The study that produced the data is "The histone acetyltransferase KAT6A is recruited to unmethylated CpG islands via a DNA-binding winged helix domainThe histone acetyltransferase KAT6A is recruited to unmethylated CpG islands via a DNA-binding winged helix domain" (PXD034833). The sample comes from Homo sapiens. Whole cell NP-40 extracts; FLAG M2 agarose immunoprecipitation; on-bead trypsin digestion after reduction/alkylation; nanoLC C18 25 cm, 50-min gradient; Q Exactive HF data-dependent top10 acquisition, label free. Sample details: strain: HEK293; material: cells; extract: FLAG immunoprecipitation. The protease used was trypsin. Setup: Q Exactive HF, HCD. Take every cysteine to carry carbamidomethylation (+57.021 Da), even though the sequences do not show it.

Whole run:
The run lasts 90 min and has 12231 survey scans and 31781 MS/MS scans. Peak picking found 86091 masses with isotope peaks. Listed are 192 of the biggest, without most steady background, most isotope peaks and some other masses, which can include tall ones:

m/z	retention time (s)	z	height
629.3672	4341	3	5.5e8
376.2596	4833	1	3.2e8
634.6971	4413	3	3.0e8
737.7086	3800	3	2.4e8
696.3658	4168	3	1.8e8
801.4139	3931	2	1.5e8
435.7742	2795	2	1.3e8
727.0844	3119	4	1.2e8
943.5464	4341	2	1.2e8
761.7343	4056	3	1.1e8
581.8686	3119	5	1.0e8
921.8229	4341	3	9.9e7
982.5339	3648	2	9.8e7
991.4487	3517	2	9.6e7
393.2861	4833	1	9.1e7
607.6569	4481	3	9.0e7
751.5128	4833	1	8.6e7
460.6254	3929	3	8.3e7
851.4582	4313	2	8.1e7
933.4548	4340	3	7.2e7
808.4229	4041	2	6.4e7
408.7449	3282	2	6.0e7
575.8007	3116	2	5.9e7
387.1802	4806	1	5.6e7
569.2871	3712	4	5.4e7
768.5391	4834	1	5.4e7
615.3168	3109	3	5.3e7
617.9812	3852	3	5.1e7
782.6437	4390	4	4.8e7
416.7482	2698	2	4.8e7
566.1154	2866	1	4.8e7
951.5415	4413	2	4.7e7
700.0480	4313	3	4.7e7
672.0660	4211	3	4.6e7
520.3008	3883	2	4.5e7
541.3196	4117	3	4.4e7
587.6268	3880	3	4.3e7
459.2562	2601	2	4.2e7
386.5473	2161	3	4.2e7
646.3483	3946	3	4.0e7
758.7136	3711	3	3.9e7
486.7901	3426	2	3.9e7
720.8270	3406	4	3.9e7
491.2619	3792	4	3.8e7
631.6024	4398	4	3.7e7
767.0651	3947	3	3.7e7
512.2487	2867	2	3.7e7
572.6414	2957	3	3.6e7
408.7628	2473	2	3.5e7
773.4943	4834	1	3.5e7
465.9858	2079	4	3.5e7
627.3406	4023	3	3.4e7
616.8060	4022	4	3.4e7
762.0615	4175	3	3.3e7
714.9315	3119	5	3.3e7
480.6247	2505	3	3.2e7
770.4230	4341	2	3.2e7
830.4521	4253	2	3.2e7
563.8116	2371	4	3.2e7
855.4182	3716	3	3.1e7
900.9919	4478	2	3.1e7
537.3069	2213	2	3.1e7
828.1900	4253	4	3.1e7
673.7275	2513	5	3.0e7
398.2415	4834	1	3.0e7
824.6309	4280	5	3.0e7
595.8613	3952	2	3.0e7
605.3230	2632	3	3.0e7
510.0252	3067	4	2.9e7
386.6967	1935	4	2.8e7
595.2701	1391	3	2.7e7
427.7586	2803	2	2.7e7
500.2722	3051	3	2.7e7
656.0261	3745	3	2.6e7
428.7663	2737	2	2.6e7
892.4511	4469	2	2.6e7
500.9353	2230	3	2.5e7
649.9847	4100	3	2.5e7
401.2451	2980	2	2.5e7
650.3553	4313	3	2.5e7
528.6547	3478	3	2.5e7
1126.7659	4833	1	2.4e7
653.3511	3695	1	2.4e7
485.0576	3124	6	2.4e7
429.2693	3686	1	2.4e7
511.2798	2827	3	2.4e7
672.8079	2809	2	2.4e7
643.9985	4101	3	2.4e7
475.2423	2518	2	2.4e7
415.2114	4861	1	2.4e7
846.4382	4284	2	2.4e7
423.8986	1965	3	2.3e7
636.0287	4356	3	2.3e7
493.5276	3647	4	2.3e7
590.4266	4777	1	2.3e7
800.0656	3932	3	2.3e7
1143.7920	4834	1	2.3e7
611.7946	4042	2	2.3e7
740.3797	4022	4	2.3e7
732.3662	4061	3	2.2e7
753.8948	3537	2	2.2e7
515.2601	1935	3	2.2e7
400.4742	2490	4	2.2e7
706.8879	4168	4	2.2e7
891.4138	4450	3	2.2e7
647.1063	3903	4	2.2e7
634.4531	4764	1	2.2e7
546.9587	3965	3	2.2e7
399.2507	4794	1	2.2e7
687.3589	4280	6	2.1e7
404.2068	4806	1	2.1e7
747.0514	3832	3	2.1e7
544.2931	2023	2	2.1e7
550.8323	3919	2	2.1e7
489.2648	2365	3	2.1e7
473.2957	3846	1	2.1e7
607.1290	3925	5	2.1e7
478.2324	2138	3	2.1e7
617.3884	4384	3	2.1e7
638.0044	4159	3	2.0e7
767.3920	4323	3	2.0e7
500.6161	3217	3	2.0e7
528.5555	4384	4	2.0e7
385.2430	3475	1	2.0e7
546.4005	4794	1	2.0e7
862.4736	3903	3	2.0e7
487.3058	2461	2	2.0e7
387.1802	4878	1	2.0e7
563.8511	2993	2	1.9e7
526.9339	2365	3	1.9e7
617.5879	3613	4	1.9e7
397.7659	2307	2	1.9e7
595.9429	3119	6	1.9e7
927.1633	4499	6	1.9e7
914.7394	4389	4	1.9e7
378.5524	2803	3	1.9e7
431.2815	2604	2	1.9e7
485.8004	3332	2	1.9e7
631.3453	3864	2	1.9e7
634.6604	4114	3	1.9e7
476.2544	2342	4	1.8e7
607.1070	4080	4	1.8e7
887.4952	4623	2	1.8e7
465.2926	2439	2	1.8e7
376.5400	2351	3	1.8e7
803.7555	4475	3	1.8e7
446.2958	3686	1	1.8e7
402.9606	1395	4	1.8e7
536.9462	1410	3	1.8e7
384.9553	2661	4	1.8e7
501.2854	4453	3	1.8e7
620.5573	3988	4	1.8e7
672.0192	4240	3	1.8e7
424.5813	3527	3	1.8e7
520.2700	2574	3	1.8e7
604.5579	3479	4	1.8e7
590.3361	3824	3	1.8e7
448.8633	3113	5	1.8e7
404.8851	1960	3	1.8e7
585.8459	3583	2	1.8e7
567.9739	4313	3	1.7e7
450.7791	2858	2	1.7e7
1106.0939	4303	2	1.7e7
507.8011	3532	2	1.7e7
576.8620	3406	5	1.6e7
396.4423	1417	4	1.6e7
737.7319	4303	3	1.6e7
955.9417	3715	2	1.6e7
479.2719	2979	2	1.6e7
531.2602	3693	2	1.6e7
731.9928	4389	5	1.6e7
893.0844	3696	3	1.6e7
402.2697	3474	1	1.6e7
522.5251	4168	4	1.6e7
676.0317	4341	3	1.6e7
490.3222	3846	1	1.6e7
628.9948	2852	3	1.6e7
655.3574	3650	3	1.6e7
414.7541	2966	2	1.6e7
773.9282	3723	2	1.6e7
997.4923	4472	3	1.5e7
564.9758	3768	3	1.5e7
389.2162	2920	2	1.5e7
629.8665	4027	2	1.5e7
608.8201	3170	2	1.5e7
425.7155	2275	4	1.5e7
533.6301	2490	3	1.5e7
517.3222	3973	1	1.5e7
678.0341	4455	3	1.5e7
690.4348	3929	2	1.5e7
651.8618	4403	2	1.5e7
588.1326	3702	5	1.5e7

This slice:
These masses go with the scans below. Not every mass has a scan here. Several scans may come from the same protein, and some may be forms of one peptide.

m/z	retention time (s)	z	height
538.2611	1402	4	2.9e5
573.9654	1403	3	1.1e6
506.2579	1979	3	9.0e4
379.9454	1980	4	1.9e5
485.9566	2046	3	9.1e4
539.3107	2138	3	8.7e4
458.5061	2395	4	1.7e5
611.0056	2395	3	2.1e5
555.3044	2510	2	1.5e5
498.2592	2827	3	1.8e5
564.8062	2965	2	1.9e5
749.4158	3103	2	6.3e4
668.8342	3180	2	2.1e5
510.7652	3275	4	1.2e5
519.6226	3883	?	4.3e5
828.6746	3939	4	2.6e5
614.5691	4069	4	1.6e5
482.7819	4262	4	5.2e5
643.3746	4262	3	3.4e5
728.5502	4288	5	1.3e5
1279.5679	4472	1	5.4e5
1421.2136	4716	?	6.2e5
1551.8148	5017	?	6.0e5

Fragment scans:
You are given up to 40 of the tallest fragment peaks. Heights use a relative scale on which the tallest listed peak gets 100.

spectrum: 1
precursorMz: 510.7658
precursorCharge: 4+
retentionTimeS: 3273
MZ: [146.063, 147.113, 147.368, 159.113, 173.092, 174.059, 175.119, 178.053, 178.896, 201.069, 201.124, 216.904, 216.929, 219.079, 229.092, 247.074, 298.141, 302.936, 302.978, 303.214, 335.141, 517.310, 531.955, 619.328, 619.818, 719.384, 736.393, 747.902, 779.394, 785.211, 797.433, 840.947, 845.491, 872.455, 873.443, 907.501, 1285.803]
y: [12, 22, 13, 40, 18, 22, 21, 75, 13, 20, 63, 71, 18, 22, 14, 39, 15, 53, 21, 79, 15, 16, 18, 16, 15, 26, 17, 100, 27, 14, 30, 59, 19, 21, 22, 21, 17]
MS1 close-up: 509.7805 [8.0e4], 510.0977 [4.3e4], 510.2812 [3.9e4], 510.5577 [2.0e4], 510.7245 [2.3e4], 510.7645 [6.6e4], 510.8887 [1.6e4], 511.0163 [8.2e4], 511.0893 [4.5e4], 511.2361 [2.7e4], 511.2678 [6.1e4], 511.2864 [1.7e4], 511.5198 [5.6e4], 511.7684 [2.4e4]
Fragment annotation: 175.119 (y1), 201.124 (int. LS), 219.079 (a2), 247.074 (b2), 303.214 (y2), 517.310 (y4), 531.955 (y14+++), 619.328 (y10++), 719.384 (y12++), 747.902 (y13++), 779.394 (y6), 797.433 (y14++), 840.947 (y15++), 907.501 (y7)
Proposed peptide: MDLSVGSLSDKKFDVDKR
Match confidence: 0.99
Lower-ranked matches: nothing close
Source protein: Trinucleotide repeat-containing gene 6B protein (TNRC6B, Q9UPQ9)

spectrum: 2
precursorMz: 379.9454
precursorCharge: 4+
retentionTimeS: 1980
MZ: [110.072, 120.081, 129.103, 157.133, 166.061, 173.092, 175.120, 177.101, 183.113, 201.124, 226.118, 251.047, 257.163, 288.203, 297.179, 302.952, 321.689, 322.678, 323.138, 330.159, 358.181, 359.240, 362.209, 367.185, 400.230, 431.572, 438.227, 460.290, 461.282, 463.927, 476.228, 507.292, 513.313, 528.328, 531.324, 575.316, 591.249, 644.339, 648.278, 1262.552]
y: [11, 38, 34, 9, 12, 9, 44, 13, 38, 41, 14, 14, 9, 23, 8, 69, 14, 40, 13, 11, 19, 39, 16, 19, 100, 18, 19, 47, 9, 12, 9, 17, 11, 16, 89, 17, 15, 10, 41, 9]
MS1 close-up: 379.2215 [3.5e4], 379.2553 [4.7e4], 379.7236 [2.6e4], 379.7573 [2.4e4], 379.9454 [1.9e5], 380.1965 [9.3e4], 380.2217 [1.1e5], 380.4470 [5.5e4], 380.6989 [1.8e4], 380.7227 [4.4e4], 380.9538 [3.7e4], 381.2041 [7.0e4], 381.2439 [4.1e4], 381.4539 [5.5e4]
Fragment annotation: 120.081 (immonium F), 175.120 (y1), 177.101 (a2), 321.689 (y5++), 400.230 (y3), 438.227 (y11+++), 476.228 (b4), 528.328 (y4), 591.249 (b5), 648.278 (b6)
Proposed peptide: GFRDDGLNNKPQR
Match confidence: 0.99
Lower-ranked matches: nothing close
Source protein: MAX gene-associated protein (MGA, Q8IWI9)

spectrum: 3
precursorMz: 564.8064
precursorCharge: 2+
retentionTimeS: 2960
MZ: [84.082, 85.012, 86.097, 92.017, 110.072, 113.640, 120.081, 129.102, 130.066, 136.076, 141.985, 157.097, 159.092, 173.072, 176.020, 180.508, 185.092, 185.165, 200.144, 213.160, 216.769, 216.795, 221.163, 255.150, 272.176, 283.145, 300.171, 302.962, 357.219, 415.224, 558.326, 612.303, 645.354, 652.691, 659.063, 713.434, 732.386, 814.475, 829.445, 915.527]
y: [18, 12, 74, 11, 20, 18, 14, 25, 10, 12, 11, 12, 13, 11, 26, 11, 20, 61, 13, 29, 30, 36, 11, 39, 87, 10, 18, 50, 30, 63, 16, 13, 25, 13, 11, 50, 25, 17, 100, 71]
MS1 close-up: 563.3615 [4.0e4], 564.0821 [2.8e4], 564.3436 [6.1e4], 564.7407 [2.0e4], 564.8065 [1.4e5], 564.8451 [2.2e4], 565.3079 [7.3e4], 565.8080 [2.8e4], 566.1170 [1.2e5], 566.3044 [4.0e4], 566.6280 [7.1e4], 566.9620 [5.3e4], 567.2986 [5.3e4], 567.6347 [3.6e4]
Fragment annotation: 84.082 (immonium K-NH3), 86.097 (immonium L/I), 129.102 (y1-H2O), 159.092 (immonium W), 272.176 (a2), 300.171 (b2), 357.219 (y4-NH3), 415.224 (y9++), 558.326 (y6), 645.354 (y7), 732.386 (y8), 829.445 (y9)
Proposed peptide: WLPSSPSGVAK
Match confidence: 0.90
Lower-ranked matches: nothing close
Source protein: MAX gene-associated protein (MGA, Q8IWI9)

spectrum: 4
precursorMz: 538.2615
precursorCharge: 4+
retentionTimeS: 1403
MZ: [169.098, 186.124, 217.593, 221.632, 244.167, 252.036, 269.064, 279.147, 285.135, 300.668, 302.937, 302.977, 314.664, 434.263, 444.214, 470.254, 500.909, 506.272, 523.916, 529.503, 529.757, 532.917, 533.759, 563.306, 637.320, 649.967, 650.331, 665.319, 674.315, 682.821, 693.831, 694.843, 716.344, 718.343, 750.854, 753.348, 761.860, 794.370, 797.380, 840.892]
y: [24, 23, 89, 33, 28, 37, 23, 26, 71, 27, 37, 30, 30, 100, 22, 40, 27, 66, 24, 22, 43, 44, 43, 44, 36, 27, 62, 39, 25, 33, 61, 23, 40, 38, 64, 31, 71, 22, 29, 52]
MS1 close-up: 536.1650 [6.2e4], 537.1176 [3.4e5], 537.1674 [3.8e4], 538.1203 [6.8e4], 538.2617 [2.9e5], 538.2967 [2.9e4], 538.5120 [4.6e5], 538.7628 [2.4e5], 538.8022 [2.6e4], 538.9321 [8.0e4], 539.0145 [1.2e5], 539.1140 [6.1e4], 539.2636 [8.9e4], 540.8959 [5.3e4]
Fragment annotation: 169.098 (b2-NH3), 186.124 (b2), 279.147 (b5++), 285.135 (int. FH), 314.664 (b6++), 434.263 (y4), 470.254 (b4), 500.909 (b15+++), 533.759 (parent-H2O++++), 563.306 (y5), 650.331 (y6), 665.319 (b13++), 674.315 (y13-NH3++), 682.821 (y13++), 693.831 (b14++), 718.343 (y14++), 750.854 (b15++), 753.348 (y15-NH3++), 761.860 (y15++), 794.370 (b16++), 797.380 (y16++), 840.892 (y17++)
Proposed peptide: GKFHSASASRNEGGNSESSLK
Match confidence: 0.99
Lower-ranked matches: nothing close
Source protein: MAX gene-associated protein (MGA, Q8IWI9)

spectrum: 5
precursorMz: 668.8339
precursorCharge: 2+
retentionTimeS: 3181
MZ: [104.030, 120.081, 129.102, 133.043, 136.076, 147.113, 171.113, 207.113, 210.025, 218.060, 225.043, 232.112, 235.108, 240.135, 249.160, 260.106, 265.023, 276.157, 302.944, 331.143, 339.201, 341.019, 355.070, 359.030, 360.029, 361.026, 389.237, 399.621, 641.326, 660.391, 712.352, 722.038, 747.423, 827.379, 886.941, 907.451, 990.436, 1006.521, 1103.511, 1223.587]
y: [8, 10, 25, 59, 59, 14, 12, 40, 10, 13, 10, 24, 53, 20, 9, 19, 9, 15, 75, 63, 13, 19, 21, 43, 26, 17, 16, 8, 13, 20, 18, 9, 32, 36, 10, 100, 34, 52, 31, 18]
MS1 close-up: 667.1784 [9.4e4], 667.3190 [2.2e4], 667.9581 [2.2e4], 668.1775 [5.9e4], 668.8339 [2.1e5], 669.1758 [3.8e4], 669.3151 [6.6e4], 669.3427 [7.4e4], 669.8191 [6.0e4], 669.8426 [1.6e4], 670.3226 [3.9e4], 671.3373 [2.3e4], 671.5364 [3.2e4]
Fragment annotation: 129.102 (y1-H2O), 133.043 (immonium C(cam)), 147.113 (y1), 171.113 (b2), 276.157 (y2), 331.143 (b3), 389.237 (y3), 660.391 (y6), 747.423 (y7), 907.451 (y8), 1006.521 (y9), 1223.587 (y11)
Proposed peptide: LGCVCSSLALEK
Match confidence: 0.99
Lower-ranked matches: nothing close
Source protein: MAX gene-associated protein (MGA, Q8IWI9)

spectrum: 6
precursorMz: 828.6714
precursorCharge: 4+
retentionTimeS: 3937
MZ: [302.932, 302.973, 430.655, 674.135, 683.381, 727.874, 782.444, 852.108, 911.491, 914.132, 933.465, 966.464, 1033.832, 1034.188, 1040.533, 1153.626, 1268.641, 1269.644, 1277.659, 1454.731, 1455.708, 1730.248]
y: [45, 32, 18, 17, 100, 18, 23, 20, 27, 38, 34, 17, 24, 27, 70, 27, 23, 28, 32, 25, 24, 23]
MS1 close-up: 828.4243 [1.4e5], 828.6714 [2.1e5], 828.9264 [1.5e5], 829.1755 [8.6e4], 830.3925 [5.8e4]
Fragment annotation: 683.381 (y6), 727.874 (y12++), 782.444 (y7), 911.491 (y8), 1040.533 (y9), 1153.626 (y10), 1268.641 (y11), 1269.644 (y11 13C), 1454.731 (y12)
Proposed peptide: VLSNTGWGQTQIKQDTVWDIEEVPRPEGK via the M+1 peak
Match confidence: 0.40
Lower-ranked matches: VLSNTGWGQ[Deamidated]TQIKQDTVWDIEEVPRPEGK - 0.10; VLSNTGWGQTQ[Deamidated]IKQDTVWDIEEVPRPEGK - 0.10; VLSNTGWGQTQIKQ[Deamidated]DTVWDIEEVPRPEGK - 0.10
Source protein: Trinucleotide repeat-containing gene 6B protein (TNRC6B, Q9UPQ9), if the peptide is right

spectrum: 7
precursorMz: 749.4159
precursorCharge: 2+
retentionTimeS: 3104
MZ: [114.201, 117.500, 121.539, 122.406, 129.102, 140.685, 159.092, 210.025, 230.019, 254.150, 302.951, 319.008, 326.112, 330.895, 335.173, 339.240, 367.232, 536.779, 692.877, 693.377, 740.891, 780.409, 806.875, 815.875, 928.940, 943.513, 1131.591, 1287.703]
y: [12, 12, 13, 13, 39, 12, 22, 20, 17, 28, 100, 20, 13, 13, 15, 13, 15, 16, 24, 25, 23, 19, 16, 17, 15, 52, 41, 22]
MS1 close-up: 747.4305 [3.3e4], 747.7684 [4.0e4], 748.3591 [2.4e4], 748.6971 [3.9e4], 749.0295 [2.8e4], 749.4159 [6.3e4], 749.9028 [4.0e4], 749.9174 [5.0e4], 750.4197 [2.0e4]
Fragment annotation: 129.102 (y1-H2O), 254.150 (int. PGV), 339.240 (a4), 367.232 (b4), 692.877 (y14++), 693.377 (y14++ 13C), 740.891 (parent-NH3++), 943.513 (y9), 1131.591 (y11)
Proposed peptide: IPGVSTPQTLAGTQK
Match confidence: 0.90
Lower-ranked matches: nothing close
Source protein: MAX gene-associated protein (MGA, Q8IWI9)

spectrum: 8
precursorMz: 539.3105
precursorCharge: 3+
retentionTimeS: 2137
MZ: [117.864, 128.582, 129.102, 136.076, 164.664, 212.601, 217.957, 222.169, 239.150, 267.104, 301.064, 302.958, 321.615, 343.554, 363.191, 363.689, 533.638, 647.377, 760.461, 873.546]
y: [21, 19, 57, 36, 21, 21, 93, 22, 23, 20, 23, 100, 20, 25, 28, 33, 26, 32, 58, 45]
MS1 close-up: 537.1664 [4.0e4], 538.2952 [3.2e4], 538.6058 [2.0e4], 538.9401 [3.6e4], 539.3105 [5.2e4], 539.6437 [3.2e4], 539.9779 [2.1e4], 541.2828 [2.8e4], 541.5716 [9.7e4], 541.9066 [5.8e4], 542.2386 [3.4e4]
Fragment annotation: 129.102 (y1-H2O), 136.076 (immonium Y), 239.150 (b2-H2O), 363.191 (b6-H2O++), 363.689 (b6-NH3++), 533.638 (parent-NH3+++), 647.377 (y6), 760.461 (y7), 873.546 (y8)
Proposed peptide: QKYSHVILGDKVTK
Match confidence: 0.60
Lower-ranked matches: nothing close
Source protein: MAX gene-associated protein (MGA, Q8IWI9), if the peptide is right

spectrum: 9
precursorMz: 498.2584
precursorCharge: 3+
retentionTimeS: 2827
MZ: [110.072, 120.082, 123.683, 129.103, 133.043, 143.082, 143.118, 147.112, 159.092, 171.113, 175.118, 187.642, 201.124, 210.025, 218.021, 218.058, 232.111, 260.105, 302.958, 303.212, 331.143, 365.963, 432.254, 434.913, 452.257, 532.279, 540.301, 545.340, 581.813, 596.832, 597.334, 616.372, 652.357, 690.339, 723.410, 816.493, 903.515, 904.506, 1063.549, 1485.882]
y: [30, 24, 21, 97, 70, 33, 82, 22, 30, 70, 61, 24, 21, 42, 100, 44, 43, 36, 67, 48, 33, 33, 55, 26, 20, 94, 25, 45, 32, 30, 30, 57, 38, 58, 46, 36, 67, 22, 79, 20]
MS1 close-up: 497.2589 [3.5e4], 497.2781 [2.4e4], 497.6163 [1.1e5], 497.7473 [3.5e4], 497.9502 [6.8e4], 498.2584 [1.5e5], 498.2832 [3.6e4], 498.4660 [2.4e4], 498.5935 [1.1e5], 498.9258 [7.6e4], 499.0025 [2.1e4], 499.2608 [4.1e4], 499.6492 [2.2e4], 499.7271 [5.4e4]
Against scan 5, this peptide measures about 156.10 Da heavier. Recurring here: that scan's b2 and b3. Shifted by that mass: that scan's y1 to 303.212 (y2 here), y2 to 432.254 (y3 here), y3 to 545.340 (y4 here), y6 to 816.493 (y7 here), y7 to 903.515 (y8 here).
Fragment annotation: 133.043 (immonium C(cam)), 143.118 (a2), 171.113 (b2), 175.118 (y1), 201.124 (int. SL), 218.058 (int. GC), 232.111 (int. CV-CO), 260.105 (int. CV), 303.212 (y2), 331.143 (b3), 432.254 (y3), 532.279 (y9++), 545.340 (y4), 581.813 (y10++), 616.372 (y5), 690.339 (y12++), 816.493 (y7), 903.515 (y8), 1063.549 (y9)
Proposed peptide: LGCVCSSLALEKR
Match confidence: 0.99
Lower-ranked matches: nothing close
Source protein: MAX gene-associated protein (MGA, Q8IWI9)

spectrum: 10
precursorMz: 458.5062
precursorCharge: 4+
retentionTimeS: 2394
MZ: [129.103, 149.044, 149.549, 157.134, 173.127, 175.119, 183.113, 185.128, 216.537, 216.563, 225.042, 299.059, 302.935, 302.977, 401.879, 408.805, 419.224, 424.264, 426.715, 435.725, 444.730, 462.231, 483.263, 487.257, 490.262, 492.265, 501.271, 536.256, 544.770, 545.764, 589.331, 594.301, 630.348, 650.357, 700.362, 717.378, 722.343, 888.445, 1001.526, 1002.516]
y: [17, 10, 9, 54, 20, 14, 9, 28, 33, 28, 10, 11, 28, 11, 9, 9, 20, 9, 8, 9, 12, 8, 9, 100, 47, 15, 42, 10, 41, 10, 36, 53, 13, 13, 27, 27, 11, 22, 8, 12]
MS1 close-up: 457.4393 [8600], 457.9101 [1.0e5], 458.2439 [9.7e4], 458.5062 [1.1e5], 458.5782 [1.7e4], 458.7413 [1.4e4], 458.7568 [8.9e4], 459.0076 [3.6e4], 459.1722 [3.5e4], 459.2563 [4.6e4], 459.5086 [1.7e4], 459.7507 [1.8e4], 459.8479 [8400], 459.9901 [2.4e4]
Fragment annotation: 129.103 (y1-H2O), 419.224 (y4), 435.725 (b9-H2O++), 444.730 (b9++), 490.262 (y5), 492.265 (b10-H2O++), 501.271 (b10++), 589.331 (y6), 700.362 (y7-NH3), 717.378 (y7), 888.445 (b9), 1001.526 (b10)
Proposed peptide: RKPSSSTSGLIQVASNAK
Match confidence: 0.90
Lower-ranked matches: nothing close
Source protein: MAX gene-associated protein (MGA, Q8IWI9)

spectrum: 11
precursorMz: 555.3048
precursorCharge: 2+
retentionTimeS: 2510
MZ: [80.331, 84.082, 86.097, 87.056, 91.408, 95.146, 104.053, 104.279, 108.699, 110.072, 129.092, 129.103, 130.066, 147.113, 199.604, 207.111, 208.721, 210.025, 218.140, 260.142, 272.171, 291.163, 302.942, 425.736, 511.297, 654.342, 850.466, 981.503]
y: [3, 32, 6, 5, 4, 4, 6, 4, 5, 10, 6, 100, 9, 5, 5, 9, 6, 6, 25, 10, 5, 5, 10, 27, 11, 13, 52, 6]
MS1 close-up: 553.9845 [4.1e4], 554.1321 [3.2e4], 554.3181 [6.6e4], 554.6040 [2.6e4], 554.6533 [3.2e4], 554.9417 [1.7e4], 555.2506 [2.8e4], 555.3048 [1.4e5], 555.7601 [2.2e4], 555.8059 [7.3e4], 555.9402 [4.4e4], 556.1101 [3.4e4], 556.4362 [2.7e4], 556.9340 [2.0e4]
Fragment annotation: 84.082 (immonium K-NH3), 86.097 (immonium L/I), 104.053 (immonium M), 129.103 (y1-H2O), 147.113 (y1), 260.142 (b2), 291.163 (y3), 425.736 (y8++), 654.342 (y6), 850.466 (y8), 981.503 (y9)
Proposed peptide: KMPVSYLGSK
Match confidence: 0.99
Lower-ranked matches: nothing close
Source protein: Coiled-coil domain-containing protein 8 (CCDC8, Q9H0W5)

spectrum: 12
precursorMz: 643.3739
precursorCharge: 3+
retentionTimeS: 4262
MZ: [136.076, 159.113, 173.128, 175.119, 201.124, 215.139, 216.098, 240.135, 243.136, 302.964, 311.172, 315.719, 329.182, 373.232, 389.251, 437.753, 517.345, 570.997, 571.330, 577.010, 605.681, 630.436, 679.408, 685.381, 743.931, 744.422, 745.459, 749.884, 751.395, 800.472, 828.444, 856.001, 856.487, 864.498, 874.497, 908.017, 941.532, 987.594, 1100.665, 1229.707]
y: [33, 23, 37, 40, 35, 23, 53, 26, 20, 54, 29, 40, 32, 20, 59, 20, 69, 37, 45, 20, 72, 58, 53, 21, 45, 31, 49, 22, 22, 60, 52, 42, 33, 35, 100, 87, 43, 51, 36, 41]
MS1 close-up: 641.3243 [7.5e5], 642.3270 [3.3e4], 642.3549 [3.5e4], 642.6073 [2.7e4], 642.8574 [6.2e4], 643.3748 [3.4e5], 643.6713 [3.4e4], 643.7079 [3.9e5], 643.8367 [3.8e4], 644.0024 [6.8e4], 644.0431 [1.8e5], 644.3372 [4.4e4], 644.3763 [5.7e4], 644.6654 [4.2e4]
Fragment annotation: 173.128 (a2), 175.119 (y1), 201.124 (b2), 215.139 (int. TL), 216.098 (int. SQ), 243.136 (int. LE), 311.172 (b3-H2O), 315.719 (y5++), 329.182 (b3), 373.232 (y6++), 389.251 (y3), 437.753 (y7++), 517.345 (y4), 605.681 (y15+++), 630.436 (y5), 679.408 (y11++), 743.931 (y12++), 745.459 (y6), 800.472 (y13++), 828.444 (b7), 856.487 (y7-H2O), 864.498 (y14++), 874.497 (y7), 908.017 (y15++), 941.532 (b8), 987.594 (y8), 1100.665 (y9), 1229.707 (y10)
Proposed peptide: ISQLEKELIEDLKTLR
Match confidence: 0.99
Lower-ranked matches: nothing close
Source protein: MAX gene-associated protein (MGA, Q8IWI9)

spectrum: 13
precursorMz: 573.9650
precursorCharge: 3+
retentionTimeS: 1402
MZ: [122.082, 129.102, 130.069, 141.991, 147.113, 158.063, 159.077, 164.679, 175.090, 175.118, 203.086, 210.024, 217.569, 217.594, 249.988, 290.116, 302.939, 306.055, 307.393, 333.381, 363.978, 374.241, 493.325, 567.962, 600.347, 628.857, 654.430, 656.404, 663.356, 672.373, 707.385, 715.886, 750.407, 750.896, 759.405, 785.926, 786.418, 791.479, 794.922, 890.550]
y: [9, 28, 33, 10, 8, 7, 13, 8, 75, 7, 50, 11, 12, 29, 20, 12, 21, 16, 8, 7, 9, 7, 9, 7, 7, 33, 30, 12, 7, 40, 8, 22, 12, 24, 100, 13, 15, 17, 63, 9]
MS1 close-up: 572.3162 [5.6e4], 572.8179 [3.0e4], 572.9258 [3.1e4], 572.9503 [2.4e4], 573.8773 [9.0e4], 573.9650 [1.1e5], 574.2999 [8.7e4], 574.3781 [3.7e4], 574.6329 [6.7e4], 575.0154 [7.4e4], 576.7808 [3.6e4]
Fragment annotation: 129.102 (y1-H2O), 147.113 (y1), 159.077 (int. AS), 175.090 (a2), 203.086 (b2), 290.116 (b3), 374.241 (y3), 567.962 (parent-H2O+++), 600.347 (y11++), 628.857 (y12++), 656.404 (y6), 663.356 (y13-H2O++), 672.373 (y13++), 707.385 (y14-NH3++), 715.886 (y14++), 750.407 (y15-H2O++), 750.896 (y15-NH3++), 759.405 (y15++), 785.926 (y16-H2O++), 786.418 (y16-NH3++), 794.922 (y16++)
Proposed peptide: MASSSGTATNRPGKNLK
Match confidence: 0.99
Lower-ranked matches: nothing close
Source protein: MAX gene-associated protein (MGA, Q8IWI9)

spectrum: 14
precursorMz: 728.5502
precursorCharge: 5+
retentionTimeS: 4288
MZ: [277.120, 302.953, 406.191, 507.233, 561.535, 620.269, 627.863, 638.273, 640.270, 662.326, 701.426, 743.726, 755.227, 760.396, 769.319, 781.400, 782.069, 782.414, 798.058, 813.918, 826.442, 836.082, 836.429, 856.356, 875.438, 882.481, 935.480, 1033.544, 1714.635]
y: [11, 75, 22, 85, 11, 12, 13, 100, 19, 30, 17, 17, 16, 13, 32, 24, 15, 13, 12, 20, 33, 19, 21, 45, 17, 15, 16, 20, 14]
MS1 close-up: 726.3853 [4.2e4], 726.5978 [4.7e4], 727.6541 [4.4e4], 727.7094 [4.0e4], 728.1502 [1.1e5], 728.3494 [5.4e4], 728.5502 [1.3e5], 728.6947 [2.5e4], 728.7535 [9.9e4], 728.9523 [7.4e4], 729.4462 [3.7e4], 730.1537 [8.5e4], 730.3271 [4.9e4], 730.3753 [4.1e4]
Fragment annotation: 277.120 (int. FE), 406.191 (y3), 507.233 (y4), 620.269 (y5-H2O), 638.273 (y5), 743.726 (b19+++), 769.319 (y6), 781.400 (b20+++), 813.918 (b14++), 856.356 (y7), 935.480 (b16++), 1033.544 (b18++)
Proposed peptide: SYTPKPNPVIREEDKDPVYLYFESMMTCAR via the M+2 peak
Match confidence: 0.90
Lower-ranked matches: nothing close
Source protein: MAX gene-associated protein (MGA, Q8IWI9)

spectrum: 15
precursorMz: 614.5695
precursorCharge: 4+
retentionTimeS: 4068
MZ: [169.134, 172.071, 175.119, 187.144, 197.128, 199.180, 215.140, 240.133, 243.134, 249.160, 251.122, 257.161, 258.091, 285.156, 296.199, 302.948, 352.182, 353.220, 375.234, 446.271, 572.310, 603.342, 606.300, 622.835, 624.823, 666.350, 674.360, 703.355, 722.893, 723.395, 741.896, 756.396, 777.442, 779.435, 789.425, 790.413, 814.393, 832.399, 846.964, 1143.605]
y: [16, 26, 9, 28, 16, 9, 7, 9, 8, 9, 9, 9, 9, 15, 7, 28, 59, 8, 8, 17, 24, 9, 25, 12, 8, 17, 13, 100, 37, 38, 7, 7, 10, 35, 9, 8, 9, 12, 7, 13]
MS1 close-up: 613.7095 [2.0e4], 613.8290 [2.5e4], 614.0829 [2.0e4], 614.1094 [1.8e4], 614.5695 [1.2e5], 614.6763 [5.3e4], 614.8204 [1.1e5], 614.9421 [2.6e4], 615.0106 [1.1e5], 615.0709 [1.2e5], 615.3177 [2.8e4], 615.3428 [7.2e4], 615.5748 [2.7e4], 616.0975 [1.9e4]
Fragment annotation: 175.119 (y1), 251.122 (a2), 352.182 (y6++), 375.234 (y3), 446.271 (y4), 606.300 (y5), 624.823 (b11++), 674.360 (b12++), 703.355 (y6), 814.393 (y7-H2O), 832.399 (y7)
Proposed peptide: MFKLDTGKMPVVYLEPCAVTR
Match confidence: 0.90
Lower-ranked matches: nothing close
Source protein: MAX gene-associated protein (MGA, Q8IWI9)

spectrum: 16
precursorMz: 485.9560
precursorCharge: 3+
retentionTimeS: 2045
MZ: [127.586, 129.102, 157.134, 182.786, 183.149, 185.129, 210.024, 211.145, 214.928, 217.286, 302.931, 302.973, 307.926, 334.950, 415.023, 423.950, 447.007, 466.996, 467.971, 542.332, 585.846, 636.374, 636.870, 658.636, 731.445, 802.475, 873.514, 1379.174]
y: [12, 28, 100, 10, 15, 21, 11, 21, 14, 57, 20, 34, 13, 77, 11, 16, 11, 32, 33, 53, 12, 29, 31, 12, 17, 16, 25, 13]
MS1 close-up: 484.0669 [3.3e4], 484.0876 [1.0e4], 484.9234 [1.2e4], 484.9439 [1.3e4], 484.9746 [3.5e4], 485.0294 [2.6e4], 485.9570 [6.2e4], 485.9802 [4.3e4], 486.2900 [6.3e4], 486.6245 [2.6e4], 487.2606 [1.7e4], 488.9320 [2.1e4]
Fragment annotation: 129.102 (y1-H2O), 157.134 (a2), 185.129 (b2), 542.332 (y11++), 585.846 (y12++), 636.374 (y13++), 731.445 (y7), 802.475 (y8), 873.514 (y9)
Proposed peptide: AITSPLAAGSKPSKK
Match confidence: 0.90
Lower-ranked matches: nothing close
Source protein: HMG domain-containing protein 4 (HMGXB4, Q9UGU5)

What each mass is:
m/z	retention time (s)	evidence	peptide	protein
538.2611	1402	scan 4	GKFHSASASRNEGGNSESSLK	MGA
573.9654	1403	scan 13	MASSSGTATNRPGKNLK	MGA
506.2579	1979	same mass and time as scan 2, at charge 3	GFRDDGLNNKPQR	MGA
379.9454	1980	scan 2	GFRDDGLNNKPQR	MGA
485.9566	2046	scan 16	AITSPLAAGSKPSKK	HMGXB4
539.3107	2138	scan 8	QKYSHVILGDKVTK (uncertain)	MGA, if the peptide is right
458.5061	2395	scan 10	RKPSSSTSGLIQVASNAK	MGA
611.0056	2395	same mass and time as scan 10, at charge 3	RKPSSSTSGLIQVASNAK	MGA
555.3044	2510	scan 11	KMPVSYLGSK	CCDC8
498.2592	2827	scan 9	LGCVCSSLALEKR	MGA
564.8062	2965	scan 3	WLPSSPSGVAK	MGA
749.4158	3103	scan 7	IPGVSTPQTLAGTQK	MGA
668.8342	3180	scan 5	LGCVCSSLALEK	MGA
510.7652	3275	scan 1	MDLSVGSLSDKKFDVDKR	TNRC6B
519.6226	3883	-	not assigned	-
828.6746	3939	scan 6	VLSNTGWGQTQIKQDTVWDIEEVPRPEGK via the M+1 peak (only a guess)	TNRC6B, if the peptide is right
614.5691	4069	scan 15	MFKLDTGKMPVVYLEPCAVTR	MGA
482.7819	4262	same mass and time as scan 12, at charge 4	ISQLEKELIEDLKTLR	MGA
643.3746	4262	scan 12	ISQLEKELIEDLKTLR	MGA
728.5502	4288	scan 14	SYTPKPNPVIREEDKDPVYLYFESMMTCAR via the M+2 peak	MGA
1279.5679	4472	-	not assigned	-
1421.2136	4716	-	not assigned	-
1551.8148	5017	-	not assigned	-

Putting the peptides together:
- Scans 2, 3, 4, 5, 7, 9, 10, 12, 13, 14 and 15: 11 peptides of MAX gene-associated protein (MGA, Q8IWI9). These scans cover residues 257-269, 445-455, 458-478, 703-718, 797-817, 1054-1066, 1211-1240, 1467-1484, 1503-1519 and 1553-1567 of its 3065 residues. Scan 8 may belong here too.